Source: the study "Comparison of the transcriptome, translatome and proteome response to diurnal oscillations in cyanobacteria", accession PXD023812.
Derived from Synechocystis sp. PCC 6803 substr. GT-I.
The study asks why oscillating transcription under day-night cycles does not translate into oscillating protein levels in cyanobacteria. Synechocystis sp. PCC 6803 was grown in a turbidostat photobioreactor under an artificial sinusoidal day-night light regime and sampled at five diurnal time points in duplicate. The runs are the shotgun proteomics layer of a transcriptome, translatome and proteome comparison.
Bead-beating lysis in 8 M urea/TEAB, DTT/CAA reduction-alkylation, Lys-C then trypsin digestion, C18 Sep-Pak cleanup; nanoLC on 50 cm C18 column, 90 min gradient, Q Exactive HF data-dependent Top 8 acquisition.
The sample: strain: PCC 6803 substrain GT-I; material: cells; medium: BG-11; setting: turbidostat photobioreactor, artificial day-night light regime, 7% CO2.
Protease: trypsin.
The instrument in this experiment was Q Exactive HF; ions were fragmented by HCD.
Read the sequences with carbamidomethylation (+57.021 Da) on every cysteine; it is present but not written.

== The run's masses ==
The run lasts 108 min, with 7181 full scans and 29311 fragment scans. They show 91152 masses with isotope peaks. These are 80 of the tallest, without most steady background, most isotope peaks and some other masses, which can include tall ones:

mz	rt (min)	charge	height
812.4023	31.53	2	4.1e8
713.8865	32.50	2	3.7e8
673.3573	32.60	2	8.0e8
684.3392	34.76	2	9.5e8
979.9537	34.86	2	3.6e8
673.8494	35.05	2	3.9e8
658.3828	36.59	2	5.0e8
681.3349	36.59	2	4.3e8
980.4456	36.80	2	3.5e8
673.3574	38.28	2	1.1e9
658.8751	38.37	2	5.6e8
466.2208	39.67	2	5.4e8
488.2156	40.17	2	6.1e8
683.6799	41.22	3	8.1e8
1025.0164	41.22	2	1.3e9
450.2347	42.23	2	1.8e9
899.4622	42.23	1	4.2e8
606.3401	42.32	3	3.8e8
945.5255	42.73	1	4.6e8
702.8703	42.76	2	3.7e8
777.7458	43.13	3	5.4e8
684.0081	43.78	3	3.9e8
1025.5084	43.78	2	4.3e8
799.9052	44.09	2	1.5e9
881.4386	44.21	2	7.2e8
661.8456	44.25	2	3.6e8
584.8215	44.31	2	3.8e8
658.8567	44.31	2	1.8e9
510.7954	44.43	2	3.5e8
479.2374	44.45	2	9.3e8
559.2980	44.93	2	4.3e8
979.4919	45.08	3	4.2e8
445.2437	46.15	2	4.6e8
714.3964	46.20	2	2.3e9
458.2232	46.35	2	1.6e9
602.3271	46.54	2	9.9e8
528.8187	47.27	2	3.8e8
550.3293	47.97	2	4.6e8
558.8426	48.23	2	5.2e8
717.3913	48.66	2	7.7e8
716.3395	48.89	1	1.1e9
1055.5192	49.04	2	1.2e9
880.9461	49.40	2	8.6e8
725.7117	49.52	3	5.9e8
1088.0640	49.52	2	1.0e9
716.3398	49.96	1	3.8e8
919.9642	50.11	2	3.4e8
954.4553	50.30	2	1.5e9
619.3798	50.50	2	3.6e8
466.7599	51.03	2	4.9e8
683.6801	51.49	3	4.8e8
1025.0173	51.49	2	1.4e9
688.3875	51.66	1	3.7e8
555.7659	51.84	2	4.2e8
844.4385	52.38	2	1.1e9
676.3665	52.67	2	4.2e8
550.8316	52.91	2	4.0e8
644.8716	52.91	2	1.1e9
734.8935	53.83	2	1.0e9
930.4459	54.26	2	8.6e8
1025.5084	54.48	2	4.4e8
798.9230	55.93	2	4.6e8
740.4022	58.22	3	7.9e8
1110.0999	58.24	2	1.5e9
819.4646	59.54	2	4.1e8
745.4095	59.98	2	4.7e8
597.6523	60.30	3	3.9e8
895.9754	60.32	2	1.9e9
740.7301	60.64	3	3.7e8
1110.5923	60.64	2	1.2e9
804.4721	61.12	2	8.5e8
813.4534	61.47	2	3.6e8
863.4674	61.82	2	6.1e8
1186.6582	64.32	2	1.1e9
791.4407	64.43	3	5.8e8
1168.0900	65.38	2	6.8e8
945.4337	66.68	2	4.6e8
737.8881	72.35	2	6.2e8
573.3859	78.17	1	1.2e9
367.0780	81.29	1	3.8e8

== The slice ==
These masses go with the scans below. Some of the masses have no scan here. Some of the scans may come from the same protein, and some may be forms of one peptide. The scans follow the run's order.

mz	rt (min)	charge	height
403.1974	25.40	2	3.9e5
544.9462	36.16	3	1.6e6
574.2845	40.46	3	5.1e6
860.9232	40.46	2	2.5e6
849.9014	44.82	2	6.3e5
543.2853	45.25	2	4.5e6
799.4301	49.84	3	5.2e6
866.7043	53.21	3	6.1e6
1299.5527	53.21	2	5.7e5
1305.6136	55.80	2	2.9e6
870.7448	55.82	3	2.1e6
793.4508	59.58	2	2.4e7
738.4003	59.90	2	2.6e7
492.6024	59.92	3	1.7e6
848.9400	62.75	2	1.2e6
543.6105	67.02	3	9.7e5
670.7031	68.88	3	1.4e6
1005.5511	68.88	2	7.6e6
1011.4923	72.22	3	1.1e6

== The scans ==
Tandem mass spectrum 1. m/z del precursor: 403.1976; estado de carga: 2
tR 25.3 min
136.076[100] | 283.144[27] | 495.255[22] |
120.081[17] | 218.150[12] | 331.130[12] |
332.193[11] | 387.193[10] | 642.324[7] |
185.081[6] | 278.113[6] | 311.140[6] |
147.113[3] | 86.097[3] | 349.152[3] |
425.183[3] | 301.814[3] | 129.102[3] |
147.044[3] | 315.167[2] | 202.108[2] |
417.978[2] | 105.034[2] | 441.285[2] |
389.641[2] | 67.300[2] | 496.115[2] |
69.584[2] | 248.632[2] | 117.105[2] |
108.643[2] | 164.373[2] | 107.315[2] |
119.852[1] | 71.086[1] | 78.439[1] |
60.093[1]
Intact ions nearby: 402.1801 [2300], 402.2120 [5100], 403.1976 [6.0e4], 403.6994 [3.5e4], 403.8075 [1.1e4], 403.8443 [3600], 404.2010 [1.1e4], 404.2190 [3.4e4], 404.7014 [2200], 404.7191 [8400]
Ion assignments: none made
Best hit: unidentified

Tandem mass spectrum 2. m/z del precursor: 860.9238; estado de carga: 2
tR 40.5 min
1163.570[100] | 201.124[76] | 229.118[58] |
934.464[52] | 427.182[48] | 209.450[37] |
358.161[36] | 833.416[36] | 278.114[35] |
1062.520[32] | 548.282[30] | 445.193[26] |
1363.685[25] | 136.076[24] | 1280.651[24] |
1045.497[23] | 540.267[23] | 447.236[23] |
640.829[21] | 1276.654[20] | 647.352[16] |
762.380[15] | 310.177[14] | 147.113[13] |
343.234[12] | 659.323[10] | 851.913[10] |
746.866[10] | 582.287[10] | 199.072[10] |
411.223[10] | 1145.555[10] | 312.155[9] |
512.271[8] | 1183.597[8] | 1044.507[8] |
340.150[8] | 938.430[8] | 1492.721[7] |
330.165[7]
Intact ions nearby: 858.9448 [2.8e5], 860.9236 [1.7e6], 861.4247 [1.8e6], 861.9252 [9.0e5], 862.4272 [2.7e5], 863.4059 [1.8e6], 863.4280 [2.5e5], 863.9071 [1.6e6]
Ion assignments: [(147.113, "y_1 +K"), (310.177, "y_2 +Y"), (447.236, "y_3 +H"), (548.282, "y_4 +T"), (647.352, "y_5 +V"), (762.380, "y_6 +D"), (833.416, "y_7 +A"), (934.464, "y_8 +T"), (1062.520, "y_9 +Q"), (1163.570, "y_10 +T"), (582.287, "y_10^2"), (1276.654, "y_11 +L"), (1363.685, "y_12 +S"), (1492.721, "y_13 +E"), (746.866, "y_13^2"), (229.118, "b_2 +DL"), (358.161, "b_3 +E"), (445.193, "b_4 +S"), (659.323, "b_6 +LT"), (1044.507, "y_9-H2O"), (1045.497, "y_9-NH3"), (1145.555, "y_10-H2O"), (340.150, "b_3-H2O"), (427.182, "b_4-H2O"), (540.267, "b_5-H2O"), (201.124, "a_2"), (330.165, "a_3"), (851.913, "precursor-H2O^2"), (136.076, "immonium Y")]
Best hit: DLESLTQTADVTHYK, probability 99%
Source protein: Argininosuccinate synthase (argG, P77973)

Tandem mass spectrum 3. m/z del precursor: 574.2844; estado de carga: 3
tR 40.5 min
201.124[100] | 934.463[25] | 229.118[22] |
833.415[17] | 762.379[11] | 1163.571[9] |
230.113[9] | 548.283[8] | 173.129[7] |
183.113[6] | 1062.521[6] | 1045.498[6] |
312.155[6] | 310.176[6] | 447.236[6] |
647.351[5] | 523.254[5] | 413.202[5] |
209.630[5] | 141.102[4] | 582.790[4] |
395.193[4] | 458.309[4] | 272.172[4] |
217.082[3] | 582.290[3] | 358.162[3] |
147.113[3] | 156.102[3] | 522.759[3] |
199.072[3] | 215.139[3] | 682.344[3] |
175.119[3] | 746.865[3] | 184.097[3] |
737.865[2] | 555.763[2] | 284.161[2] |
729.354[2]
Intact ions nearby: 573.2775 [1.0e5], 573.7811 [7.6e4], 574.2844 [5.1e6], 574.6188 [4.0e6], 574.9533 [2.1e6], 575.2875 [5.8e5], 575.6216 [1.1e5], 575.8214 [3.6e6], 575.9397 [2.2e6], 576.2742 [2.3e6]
Same neutral mass as scan 2, in a different charge state and at about the same time. The peaks in common include scan 2's y_5, y_6, y_7, y_8, y_9, y_10, y_10^2 and y_13^2.
Ion assignments: [(147.113, "y_1 +K"), (310.176, "y_2 +Y"), (447.236, "y_3 +H"), (548.283, "y_4 +T"), (647.351, "y_5 +V"), (762.379, "y_6 +D"), (833.415, "y_7 +A"), (934.463, "y_8 +T"), (1062.521, "y_9 +Q"), (1163.571, "y_10 +T"), (582.290, "y_10^2"), (682.344, "y_12^2 +SL"), (746.865, "y_13^2 +E"), (229.118, "b_2 +DL"), (358.162, "b_3 +E"), (1045.498, "y_9-NH3"), (522.759, "y_9-H2O^2"), (523.254, "y_9-NH3^2"), (737.865, "y_13-H2O^2"), (201.124, "a_2"), (199.072, "internal ES-H2O"), (215.139, "internal LT"), (217.082, "internal ES"), (230.113, "internal TQ"), (582.790, "y_10^2 iso1")]
Best hit: DLESLTQTADVTHYK, probability 99%
Source protein: Argininosuccinate synthase (argG, P77973)

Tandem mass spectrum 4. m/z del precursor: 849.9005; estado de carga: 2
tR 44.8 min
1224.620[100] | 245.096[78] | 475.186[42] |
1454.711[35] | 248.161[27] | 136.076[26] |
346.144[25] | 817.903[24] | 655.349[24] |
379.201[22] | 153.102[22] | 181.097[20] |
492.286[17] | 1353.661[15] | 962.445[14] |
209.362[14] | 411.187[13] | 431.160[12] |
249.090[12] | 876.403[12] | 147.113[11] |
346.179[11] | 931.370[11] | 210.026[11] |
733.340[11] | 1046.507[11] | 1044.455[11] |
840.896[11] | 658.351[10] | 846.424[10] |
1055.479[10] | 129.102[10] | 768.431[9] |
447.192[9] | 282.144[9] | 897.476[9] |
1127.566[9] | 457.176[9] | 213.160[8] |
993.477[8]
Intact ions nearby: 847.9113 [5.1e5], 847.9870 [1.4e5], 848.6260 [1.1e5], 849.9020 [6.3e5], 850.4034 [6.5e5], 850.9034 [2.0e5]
Ion assignments: [(147.113, "y_1 +K"), (248.161, "y_2 +T"), (379.201, "y_3 +M"), (492.286, "y_4 +L"), (655.349, "y_5 +Y"), (768.431, "y_6 +I"), (897.476, "y_7 +E"), (1127.566, "y_9 +TE"), (1224.620, "y_10 +P"), (1353.661, "y_11 +E"), (1454.711, "y_12 +T"), (245.096, "b_2 +PM(+15.99)"), (346.144, "b_3 +T"), (475.186, "b_4 +E"), (931.370, "b_8"), (1044.455, "b_9 +I"), (129.102, "y_1-H2O"), (181.097, "b_2-CH4SO"), (282.144, "b_3-CH4SO"), (411.187, "b_4-CH4SO"), (457.176, "b_4-H2O"), (447.192, "a_4"), (817.903, "precursor-CH4SO^2"), (840.896, "precursor-H2O^2"), (249.090, "internal M(+15.99)T"), (346.179, "internal LMT"), (733.340, "internal PTEEIY"), (136.076, "immonium Y")]
Best hit: PM(+15.99)TEPTEEIYLMTK, probability 99%
Source protein: Argininosuccinate synthase (argG, P77973)

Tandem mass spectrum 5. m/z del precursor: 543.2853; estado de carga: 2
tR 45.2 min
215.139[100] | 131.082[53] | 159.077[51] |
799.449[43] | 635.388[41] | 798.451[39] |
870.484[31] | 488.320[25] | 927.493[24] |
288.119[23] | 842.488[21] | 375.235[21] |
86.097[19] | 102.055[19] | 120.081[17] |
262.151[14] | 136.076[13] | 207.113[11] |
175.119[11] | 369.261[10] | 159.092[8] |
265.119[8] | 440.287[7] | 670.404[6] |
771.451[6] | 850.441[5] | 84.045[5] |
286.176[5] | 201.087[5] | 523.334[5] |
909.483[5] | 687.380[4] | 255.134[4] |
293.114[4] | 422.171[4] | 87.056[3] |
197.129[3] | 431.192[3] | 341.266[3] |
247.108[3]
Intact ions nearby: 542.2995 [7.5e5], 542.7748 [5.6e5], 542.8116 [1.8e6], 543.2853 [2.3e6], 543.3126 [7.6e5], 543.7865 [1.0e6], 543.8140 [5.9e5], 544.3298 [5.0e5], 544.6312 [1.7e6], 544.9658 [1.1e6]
Ion assignments: [(175.119, "y_1 +R"), (262.151, "y_2 +S"), (375.235, "y_3 +L"), (488.320, "y_4 +L"), (635.388, "y_5 +F"), (798.451, "y_6 +Y"), (927.493, "y_7 +E"), (159.077, "b_2 +SA"), (288.119, "b_3 +E"), (909.483, "y_7-H2O"), (131.082, "a_2"), (201.087, "internal AE"), (265.119, "internal EY-CO"), (293.114, "internal EY"), (84.045, "immonium E-H2O"), (86.097, "immonium L/I"), (102.055, "immonium E"), (120.081, "immonium F"), (136.076, "immonium Y")]
Best hit: SAEYFLLSR, probability 99%
Source protein: Long-chain-fatty-acid CoA ligase (slr1609, P73004)

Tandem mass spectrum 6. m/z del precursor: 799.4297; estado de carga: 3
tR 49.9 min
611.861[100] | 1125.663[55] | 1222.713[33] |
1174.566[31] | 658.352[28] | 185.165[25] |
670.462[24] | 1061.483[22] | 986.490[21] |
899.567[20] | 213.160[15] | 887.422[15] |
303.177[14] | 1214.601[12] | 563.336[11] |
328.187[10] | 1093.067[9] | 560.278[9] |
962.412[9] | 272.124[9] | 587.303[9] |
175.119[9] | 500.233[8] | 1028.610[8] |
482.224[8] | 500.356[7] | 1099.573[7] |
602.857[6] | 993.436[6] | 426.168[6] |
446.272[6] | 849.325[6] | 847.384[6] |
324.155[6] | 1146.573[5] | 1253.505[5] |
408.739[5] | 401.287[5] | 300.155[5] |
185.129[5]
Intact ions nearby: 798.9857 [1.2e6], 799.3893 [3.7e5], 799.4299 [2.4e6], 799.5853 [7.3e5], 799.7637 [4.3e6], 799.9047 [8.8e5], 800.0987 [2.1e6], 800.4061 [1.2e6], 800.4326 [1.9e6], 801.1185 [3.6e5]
Ion assignments: [(175.119, "y_1 +R"), (401.287, "y_3 +LI"), (500.356, "y_4 +V"), (670.462, "y_6 +GL"), (899.567, "y_8 +TQ"), (1028.610, "y_9 +E"), (1125.663, "y_10 +P"), (563.336, "y_10^2"), (1222.713, "y_11 +P"), (611.861, "y_11^2"), (213.160, "b_2 +IV"), (328.187, "b_3 +D"), (1061.483, "b_9"), (1174.566, "b_10 +L"), (602.857, "y_11-H2O^2"), (185.165, "a_2"), (1146.573, "a_10"), (324.155, "internal PPE")]
Best hit: IVDMETKEDLPPETQGLVLIR, probability 99%
Source protein: Long-chain-fatty-acid CoA ligase (slr1609, P73004)

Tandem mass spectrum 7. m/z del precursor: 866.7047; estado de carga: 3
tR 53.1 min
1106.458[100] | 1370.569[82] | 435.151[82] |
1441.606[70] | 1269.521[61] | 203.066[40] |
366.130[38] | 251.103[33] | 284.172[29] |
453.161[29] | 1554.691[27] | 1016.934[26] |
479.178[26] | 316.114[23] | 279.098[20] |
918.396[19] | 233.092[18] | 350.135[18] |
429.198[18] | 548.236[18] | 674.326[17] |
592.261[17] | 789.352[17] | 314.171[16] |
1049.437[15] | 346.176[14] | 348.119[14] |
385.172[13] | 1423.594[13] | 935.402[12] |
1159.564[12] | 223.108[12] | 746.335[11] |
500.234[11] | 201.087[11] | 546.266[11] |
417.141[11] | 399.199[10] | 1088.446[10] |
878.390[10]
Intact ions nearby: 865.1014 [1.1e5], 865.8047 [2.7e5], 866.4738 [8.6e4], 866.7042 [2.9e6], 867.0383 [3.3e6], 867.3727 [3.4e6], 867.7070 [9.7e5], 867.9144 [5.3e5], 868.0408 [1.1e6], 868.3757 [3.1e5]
Ion assignments: [(284.172, "y_2 +HK"), (399.199, "y_3 +D"), (546.266, "y_4 +F"), (674.326, "y_5 +Q"), (789.352, "y_6 +D"), (918.396, "y_7 +E"), (1049.437, "y_8 +M"), (1106.458, "y_9 +G"), (1269.521, "y_10 +Y"), (1370.569, "y_11 +T"), (1441.606, "y_12 +A"), (1554.691, "y_13 +L"), (935.402, "y_16^2 +DAE"), (1016.934, "y_17^2 +Y"), (203.066, "b_2 +SD"), (366.130, "b_3 +Y"), (453.161, "b_4 +S"), (1088.446, "y_9-H2O"), (1423.594, "y_12-H2O"), (348.119, "b_3-H2O"), (435.151, "b_4-H2O"), (548.236, "b_5-H2O"), (201.087, "internal AE"), (223.108, "internal YS-CO"), (233.092, "internal YS-H2O"), (251.103, "internal YS"), (279.098, "internal DY"), (314.171, "internal AEL"), (316.114, "internal DAE"), (350.135, "internal YDA"), (429.198, "internal DAEL"), (479.178, "internal YDAE")]
Best hit: SDYSIYDAELATYGMEDQFDHK, probability 99%
Source protein: Argininosuccinate synthase (argG, P77973)

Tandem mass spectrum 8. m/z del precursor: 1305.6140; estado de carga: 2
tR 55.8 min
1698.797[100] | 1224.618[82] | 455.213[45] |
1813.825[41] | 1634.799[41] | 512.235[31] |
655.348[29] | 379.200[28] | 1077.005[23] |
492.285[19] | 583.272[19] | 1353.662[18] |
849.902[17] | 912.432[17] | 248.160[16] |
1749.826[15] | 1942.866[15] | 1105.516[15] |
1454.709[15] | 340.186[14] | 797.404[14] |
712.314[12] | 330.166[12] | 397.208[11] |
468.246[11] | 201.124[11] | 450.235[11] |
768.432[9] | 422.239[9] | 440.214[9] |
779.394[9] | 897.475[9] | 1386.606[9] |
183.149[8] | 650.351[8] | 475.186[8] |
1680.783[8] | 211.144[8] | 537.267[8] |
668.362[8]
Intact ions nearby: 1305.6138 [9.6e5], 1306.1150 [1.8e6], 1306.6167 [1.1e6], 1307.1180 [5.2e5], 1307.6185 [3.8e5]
Compared with scan 4, the neutral mass is about 911.43 Da heavier. Recurring here: that scan's y_3, y_4, y_5, y_6, y_7, y_10, y_11 and y_12. Shifted by that mass: scan 4's b_4 to 1386.606 (b_13 here).
Ion assignments: [(248.160, "y_2 +TK"), (379.200, "y_3 +M"), (492.285, "y_4 +L"), (655.348, "y_5 +Y"), (768.432, "y_6 +I"), (897.475, "y_7 +E"), (1224.618, "y_10 +PTE"), (1353.662, "y_11 +E"), (1454.709, "y_12 +T"), (1698.797, "y_14 +PM(+15.99)"), (849.902, "y_14^2"), (1813.825, "y_15 +D"), (1942.866, "y_16 +E"), (1077.005, "y_18^2 +PL"), (1105.516, "y_19^2 +G"), (201.124, "b_2 +SI"), (330.166, "b_3 +E"), (668.362, "b_7"), (797.404, "b_8 +E"), (912.432, "b_9 +D"), (1386.606, "b_13"), (1634.799, "y_14-CH4SO"), (1680.783, "y_14-H2O"), (1749.826, "y_15-CH4SO"), (440.214, "b_5-H2O"), (537.267, "b_6-H2O"), (650.351, "b_7-H2O"), (779.394, "b_8-H2O"), (183.149, "internal PL-CO"), (211.144, "internal PL"), (340.186, "internal PLE"), (397.208, "internal GPLE"), (455.213, "internal PLED"), (475.186, "internal PM(+15.99)TE")]
Best hit: SIEAGPLEDPM(+15.99)TEPTEEIYLMTK, probability 99%
Source protein: Argininosuccinate synthase (argG, P77973)

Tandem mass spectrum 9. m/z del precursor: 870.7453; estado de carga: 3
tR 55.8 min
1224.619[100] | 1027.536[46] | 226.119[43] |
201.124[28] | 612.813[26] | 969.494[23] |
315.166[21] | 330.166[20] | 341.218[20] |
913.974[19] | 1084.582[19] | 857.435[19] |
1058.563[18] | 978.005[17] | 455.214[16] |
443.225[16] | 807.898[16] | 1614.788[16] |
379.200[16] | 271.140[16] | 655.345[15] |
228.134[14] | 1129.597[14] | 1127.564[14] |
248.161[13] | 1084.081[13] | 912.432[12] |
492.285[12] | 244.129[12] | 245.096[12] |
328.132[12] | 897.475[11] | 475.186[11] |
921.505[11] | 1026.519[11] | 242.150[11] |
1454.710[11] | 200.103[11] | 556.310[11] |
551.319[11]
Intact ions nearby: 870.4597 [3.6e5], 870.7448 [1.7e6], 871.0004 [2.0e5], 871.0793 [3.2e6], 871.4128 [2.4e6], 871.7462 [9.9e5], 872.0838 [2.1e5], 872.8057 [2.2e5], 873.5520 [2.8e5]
Same neutral mass as scan 8, at another charge and at about the same time. Shared peaks include scan 8's b_9, y_2, y_3, y_4, y_5, y_7, y_10 and y_12.
Ion assignments: [(248.161, "y_2 +TK"), (379.200, "y_3 +M"), (492.285, "y_4 +L"), (655.345, "y_5 +Y"), (897.475, "y_7 +EI"), (1026.519, "y_8 +E"), (1127.564, "y_9 +T"), (1224.619, "y_10 +P"), (612.813, "y_10^2"), (1454.710, "y_12 +TE"), (201.124, "b_2 +SI"), (330.166, "b_3 +E"), (912.432, "b_9"), (226.119, "internal AGP"), (455.214, "internal PLED"), (475.186, "internal PM(+15.99)TE")]
Best hit: SIEAGPLEDPM(+15.99)TEPTEEIYLMTK, probability 99%
Source protein: Argininosuccinate synthase (argG, P77973)

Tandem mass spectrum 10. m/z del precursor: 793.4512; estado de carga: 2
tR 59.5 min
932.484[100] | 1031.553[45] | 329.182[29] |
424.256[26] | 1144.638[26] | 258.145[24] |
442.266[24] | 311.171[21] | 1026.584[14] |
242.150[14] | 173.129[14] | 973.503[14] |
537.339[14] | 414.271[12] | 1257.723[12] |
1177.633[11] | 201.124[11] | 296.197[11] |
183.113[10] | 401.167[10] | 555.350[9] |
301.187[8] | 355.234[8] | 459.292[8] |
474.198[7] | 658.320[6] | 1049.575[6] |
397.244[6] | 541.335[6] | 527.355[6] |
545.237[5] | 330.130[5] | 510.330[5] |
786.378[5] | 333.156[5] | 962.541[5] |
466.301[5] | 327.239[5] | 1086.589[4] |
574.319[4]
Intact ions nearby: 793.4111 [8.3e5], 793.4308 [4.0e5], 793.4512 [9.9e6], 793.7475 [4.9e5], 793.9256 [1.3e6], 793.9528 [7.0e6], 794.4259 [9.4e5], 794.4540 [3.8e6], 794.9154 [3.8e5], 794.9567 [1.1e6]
Ion assignments: [(459.292, "y_4"), (574.319, "y_5 +D"), (932.484, "y_8 +PNF"), (1031.553, "y_9 +V"), (1144.638, "y_10 +I"), (1257.723, "y_11 +L"), (201.124, "b_2 +SL"), (258.145, "b_3 +G"), (329.182, "b_4 +A"), (442.266, "b_5 +L"), (555.350, "b_6 +I"), (183.113, "b_2-H2O"), (311.171, "b_4-H2O"), (424.256, "b_5-H2O"), (537.339, "b_6-H2O"), (173.129, "a_2"), (301.187, "a_4"), (414.271, "a_5"), (527.355, "a_6"), (242.150, "internal LQ"), (355.234, "internal LGAL"), (474.198, "internal PNFD"), (545.237, "internal PNFDA")]
Best hit: SLGALIVPNFDALQK, probability 99%
Source protein: Long-chain-fatty-acid CoA ligase (slr1609, P73004)
Another precursor seems to contribute: AFNLDPQDLELAIK [z=2] - b_3 333.156, b_6 658.320, b_7 786.378, y_9 1026.584

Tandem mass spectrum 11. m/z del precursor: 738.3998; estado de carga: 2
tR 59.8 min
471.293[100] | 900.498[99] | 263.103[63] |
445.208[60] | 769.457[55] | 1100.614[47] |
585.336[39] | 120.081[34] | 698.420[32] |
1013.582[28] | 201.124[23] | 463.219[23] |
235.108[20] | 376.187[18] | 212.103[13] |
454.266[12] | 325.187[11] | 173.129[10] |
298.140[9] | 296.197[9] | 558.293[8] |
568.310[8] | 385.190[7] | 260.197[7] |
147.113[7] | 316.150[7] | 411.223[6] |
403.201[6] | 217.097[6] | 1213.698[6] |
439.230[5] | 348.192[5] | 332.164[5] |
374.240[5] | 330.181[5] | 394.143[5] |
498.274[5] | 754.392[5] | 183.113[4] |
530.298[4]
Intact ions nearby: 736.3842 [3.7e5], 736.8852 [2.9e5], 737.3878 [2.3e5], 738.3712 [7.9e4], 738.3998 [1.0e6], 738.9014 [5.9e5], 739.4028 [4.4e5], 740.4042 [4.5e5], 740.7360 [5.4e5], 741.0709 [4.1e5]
Ion assignments: [(147.113, "y_1 +K"), (260.197, "y_2 +L"), (374.240, "y_3 +N"), (471.293, "y_4 +P"), (585.336, "y_5 +N"), (698.420, "y_6 +L"), (769.457, "y_7 +A"), (900.498, "y_8 +M"), (1013.582, "y_9 +I"), (1100.614, "y_10 +S"), (1213.698, "y_11 +I"), (263.103, "b_2 +FD"), (376.187, "b_3 +I"), (463.219, "b_4 +S"), (454.266, "y_4-NH3"), (568.310, "y_5-NH3"), (445.208, "b_4-H2O"), (558.293, "b_5-H2O"), (235.108, "a_2"), (348.192, "a_3"), (173.129, "internal IS-CO"), (183.113, "internal IS-H2O"), (201.124, "internal IS"), (212.103, "internal NP"), (298.140, "internal DIS-H2O"), (316.150, "internal DIS"), (325.187, "internal LNP"), (332.164, "internal SIM"), (403.201, "internal SIMA"), (439.230, "internal LNPN"), (120.081, "immonium F")]
Best hit: FDISIMALNPNLK, probability 99%
Source protein: Argininosuccinate synthase (argG, P77973)

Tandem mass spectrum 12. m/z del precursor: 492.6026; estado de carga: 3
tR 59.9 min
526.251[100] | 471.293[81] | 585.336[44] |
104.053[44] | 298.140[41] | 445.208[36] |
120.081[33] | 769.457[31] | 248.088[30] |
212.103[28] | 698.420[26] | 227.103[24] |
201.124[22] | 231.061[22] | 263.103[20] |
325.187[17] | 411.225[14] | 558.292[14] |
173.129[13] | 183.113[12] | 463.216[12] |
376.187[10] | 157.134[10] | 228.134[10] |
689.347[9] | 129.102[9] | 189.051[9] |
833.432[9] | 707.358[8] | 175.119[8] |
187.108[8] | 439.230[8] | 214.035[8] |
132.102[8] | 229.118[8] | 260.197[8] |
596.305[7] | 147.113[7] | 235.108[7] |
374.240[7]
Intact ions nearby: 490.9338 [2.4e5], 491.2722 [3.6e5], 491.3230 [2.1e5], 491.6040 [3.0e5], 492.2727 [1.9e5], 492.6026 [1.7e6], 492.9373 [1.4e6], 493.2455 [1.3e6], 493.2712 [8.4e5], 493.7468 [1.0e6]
The same neutral mass as scan 11, in a different charge state and at about the same time. Shared peaks include scan 11's b_4, y_1, y_2, y_3, y_4, y_5, y_6 and y_7.
Ion assignments: [(147.113, "y_1 +K"), (260.197, "y_2 +L"), (374.240, "y_3 +N"), (471.293, "y_4 +P"), (585.336, "y_5 +N"), (698.420, "y_6 +L"), (769.457, "y_7 +A"), (263.103, "b_2 +FD"), (376.187, "b_3 +I"), (463.216, "b_4 +S"), (129.102, "y_1-H2O"), (445.208, "b_4-H2O"), (558.292, "b_5-H2O"), (235.108, "a_2"), (173.129, "internal IS-CO"), (183.113, "internal IS-H2O"), (201.124, "internal IS"), (212.103, "internal NP"), (228.134, "internal LN"), (229.118, "internal DI"), (325.187, "internal LNP"), (439.230, "internal LNPN"), (104.053, "immonium M"), (120.081, "immonium F")]
Best hit: FDISIMALNPNLK, probability 99%
Source protein: Argininosuccinate synthase (argG, P77973)

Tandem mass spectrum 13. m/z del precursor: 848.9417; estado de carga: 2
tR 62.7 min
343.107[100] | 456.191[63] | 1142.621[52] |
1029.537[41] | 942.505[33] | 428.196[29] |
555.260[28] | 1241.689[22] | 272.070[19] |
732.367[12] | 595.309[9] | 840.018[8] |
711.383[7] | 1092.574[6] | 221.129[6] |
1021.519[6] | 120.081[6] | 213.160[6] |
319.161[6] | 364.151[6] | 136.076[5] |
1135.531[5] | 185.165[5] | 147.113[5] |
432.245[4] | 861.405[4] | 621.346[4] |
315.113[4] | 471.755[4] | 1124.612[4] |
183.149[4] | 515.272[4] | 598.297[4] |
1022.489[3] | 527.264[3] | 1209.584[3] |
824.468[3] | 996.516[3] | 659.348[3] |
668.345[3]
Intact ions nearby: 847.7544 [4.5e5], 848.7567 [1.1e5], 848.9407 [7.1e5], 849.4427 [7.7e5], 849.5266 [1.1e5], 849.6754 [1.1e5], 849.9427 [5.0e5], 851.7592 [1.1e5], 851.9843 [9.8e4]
Ion assignments: [(147.113, "y_1 +K"), (319.161, "y_3 +GD"), (432.245, "y_4 +L"), (595.309, "y_5 +Y"), (732.367, "y_6 +H"), (942.505, "y_8 +PL"), (471.755, "y_8^2"), (1029.537, "y_9 +S"), (515.272, "y_9^2"), (1142.621, "y_10 +L"), (1241.689, "y_11 +V"), (621.346, "y_11^2"), (272.070, "b_2 +CQ(-17.03)"), (343.107, "b_3 +A"), (456.191, "b_4 +L"), (555.260, "b_5 +V"), (668.345, "b_6 +L"), (1124.612, "y_10-H2O"), (315.113, "a_3"), (428.196, "a_4"), (527.264, "a_5"), (185.165, "internal LV-CO"), (213.160, "internal LV"), (136.076, "immonium Y")]
Best hit: CQ(-17.03)ALVLSPLHYLGDK, probability 75%
Source protein: Long-chain-fatty-acid CoA ligase (slr1609, P73004), if the peptide is right

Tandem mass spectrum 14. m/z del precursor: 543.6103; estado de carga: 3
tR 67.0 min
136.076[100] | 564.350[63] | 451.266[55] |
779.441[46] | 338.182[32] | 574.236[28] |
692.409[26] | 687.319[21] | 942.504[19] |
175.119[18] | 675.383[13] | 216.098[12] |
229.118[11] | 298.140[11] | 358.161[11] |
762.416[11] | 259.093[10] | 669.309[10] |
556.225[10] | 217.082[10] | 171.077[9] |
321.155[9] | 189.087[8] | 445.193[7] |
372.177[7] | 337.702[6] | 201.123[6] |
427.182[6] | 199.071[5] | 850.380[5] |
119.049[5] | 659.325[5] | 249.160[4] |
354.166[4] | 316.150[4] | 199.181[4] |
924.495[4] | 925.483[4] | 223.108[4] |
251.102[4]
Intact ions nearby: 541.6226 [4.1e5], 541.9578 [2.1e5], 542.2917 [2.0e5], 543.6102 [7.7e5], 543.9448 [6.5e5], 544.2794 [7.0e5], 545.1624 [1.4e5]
Ion assignments: [(175.119, "y_1 +R"), (338.182, "y_2 +Y"), (451.266, "y_3 +I"), (564.350, "y_4 +L"), (692.409, "y_5 +Q"), (779.441, "y_6 +S"), (942.504, "y_7 +Y"), (217.082, "b_2 +N(+0.98)T"), (316.150, "b_3 +V"), (445.193, "b_4 +E"), (574.236, "b_5 +E"), (687.319, "b_6 +I"), (850.380, "b_7 +Y"), (321.155, "y_2-NH3"), (675.383, "y_5-NH3"), (762.416, "y_6-NH3"), (924.495, "y_7-H2O"), (925.483, "y_7-NH3"), (199.071, "b_2-H2O"), (298.140, "b_3-H2O"), (427.182, "b_4-H2O"), (556.225, "b_5-H2O"), (669.309, "b_6-H2O"), (189.087, "a_2"), (659.325, "a_6"), (201.123, "internal TV"), (216.098, "internal SQ"), (223.108, "internal YS-CO"), (229.118, "internal VE"), (251.102, "internal YS"), (259.093, "internal EE"), (354.166, "internal EEI-H2O"), (358.161, "internal VEE"), (372.177, "internal EEI"), (136.076, "immonium Y")]
Best hit: N(+0.98)TVEEIYSQLIYR, probability 99%
Source protein: Argininosuccinate synthase (argG, P77973)

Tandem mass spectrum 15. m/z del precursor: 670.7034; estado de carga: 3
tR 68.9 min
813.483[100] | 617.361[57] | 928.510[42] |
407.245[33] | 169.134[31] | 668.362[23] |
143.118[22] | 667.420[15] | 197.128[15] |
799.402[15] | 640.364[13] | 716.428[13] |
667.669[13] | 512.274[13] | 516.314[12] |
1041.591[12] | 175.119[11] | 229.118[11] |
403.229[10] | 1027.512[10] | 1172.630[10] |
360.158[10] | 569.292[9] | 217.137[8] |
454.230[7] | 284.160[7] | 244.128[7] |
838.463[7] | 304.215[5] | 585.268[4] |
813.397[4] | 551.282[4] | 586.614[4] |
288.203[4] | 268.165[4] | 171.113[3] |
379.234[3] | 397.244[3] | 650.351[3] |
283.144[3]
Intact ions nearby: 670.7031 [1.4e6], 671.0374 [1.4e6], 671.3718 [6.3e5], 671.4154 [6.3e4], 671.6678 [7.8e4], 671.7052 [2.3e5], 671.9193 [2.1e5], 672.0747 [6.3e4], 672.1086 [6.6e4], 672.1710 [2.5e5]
Ion assignments: [(175.119, "y_1 +R"), (403.229, "y_3 +VE"), (516.314, "y_4 +L"), (617.361, "y_5 +T"), (716.428, "y_6 +V"), (813.483, "y_7 +P"), (407.245, "y_7^2"), (928.510, "y_8 +D"), (1041.591, "y_9 +L"), (1172.630, "y_10 +M"), (171.113, "b_2 +GI"), (268.165, "b_3 +P"), (838.463, "b_9"), (143.118, "a_2"), (169.134, "internal PV-CO"), (197.128, "internal PV"), (229.118, "internal LN(+0.98)"), (284.160, "internal PVS"), (360.158, "internal MLD"), (397.244, "internal IPVS"), (512.274, "internal PVSLN(+0.98)"), (569.292, "internal PVSLN(+0.98)G")]
Best hit: GIPVSLN(+0.98)GVMLDPVTLVER, probability 90%
Source protein: Argininosuccinate synthase (argG, P77973)

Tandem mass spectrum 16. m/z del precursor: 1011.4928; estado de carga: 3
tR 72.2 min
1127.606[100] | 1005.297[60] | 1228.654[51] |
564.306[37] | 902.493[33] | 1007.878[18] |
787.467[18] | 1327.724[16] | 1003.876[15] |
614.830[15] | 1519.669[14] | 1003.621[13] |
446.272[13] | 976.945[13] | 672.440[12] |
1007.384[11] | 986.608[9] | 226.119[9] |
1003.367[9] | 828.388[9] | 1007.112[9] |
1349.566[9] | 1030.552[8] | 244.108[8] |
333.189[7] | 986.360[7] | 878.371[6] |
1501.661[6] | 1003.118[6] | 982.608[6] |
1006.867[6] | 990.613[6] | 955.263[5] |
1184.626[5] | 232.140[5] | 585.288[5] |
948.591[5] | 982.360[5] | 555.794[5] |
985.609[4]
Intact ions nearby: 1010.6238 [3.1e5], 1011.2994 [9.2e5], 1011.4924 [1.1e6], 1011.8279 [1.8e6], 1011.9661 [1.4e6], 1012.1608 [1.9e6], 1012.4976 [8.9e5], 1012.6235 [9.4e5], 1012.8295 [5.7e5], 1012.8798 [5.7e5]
Ion assignments: [(232.140, "y_2 +GR"), (333.189, "y_3 +T"), (446.272, "y_4 +L"), (672.440, "y_6 +LI"), (787.467, "y_7 +D"), (902.493, "y_8 +N(+0.98)"), (1030.552, "y_9 +Q"), (1127.606, "y_10 +P"), (564.306, "y_10^2"), (1228.654, "y_11 +T"), (614.830, "y_11^2"), (1327.724, "y_12 +V"), (585.288, "b_5"), (828.388, "b_7 +GW"), (1349.566, "b_12"), (1519.669, "b_14 +LG"), (555.794, "y_10-NH3^2"), (1501.661, "b_14-H2O"), (226.119, "internal PQ"), (244.108, "internal GW")]
Best hit: VLDQEGWFDSGDLGWVTPQN(+0.98)DLILTGR, probability 98%
Source protein: Long-chain-fatty-acid CoA ligase (slr1609, P73004)

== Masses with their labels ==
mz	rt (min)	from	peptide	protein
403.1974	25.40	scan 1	unlabelled	-
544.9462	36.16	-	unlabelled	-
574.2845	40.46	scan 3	DLESLTQTADVTHYK	argG
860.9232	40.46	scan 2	DLESLTQTADVTHYK	argG
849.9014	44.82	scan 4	PM(+15.99)TEPTEEIYLMTK	argG
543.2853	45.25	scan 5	SAEYFLLSR	Long-chain-fatty-acid CoA ligase (P73004)
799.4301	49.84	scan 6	IVDMETKEDLPPETQGLVLIR	Long-chain-fatty-acid CoA ligase (P73004)
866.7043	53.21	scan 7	SDYSIYDAELATYGMEDQFDHK	argG
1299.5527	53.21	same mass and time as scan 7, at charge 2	SDYSIYDAELATYGMEDQFDHK	argG
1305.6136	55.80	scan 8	SIEAGPLEDPM(+15.99)TEPTEEIYLMTK	argG
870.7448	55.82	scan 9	SIEAGPLEDPM(+15.99)TEPTEEIYLMTK	argG
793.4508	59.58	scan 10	SLGALIVPNFDALQK	Long-chain-fatty-acid CoA ligase (P73004)
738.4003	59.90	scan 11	FDISIMALNPNLK	argG
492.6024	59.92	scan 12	FDISIMALNPNLK	argG
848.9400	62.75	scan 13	CQ(-17.03)ALVLSPLHYLGDK (uncertain)	Long-chain-fatty-acid CoA ligase (P73004), if the peptide is right
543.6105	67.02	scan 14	N(+0.98)TVEEIYSQLIYR	argG
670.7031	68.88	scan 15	GIPVSLN(+0.98)GVMLDPVTLVER	argG
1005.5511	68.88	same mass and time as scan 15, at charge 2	GIPVSLN(+0.98)GVMLDPVTLVER	argG
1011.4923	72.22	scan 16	VLDQEGWFDSGDLGWVTPQN(+0.98)DLILTGR	Long-chain-fatty-acid CoA ligase (P73004)

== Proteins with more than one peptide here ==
- Scans 2, 3, 4, 7, 8, 9, 11, 12, 14 and 15: 7 peptides of Argininosuccinate synthase (argG, P77973). These scans cover residues 130-142, 186-208, 227-245, 288-315 and 357-378 of its 400 residues.
- Scans 5, 6, 10 and 16: 4 peptides of Long-chain-fatty-acid CoA ligase (slr1609, P73004). These scans cover residues 295-303, 483-503, 521-547 and 587-601 of its 696 residues. Scan 13 may belong here too.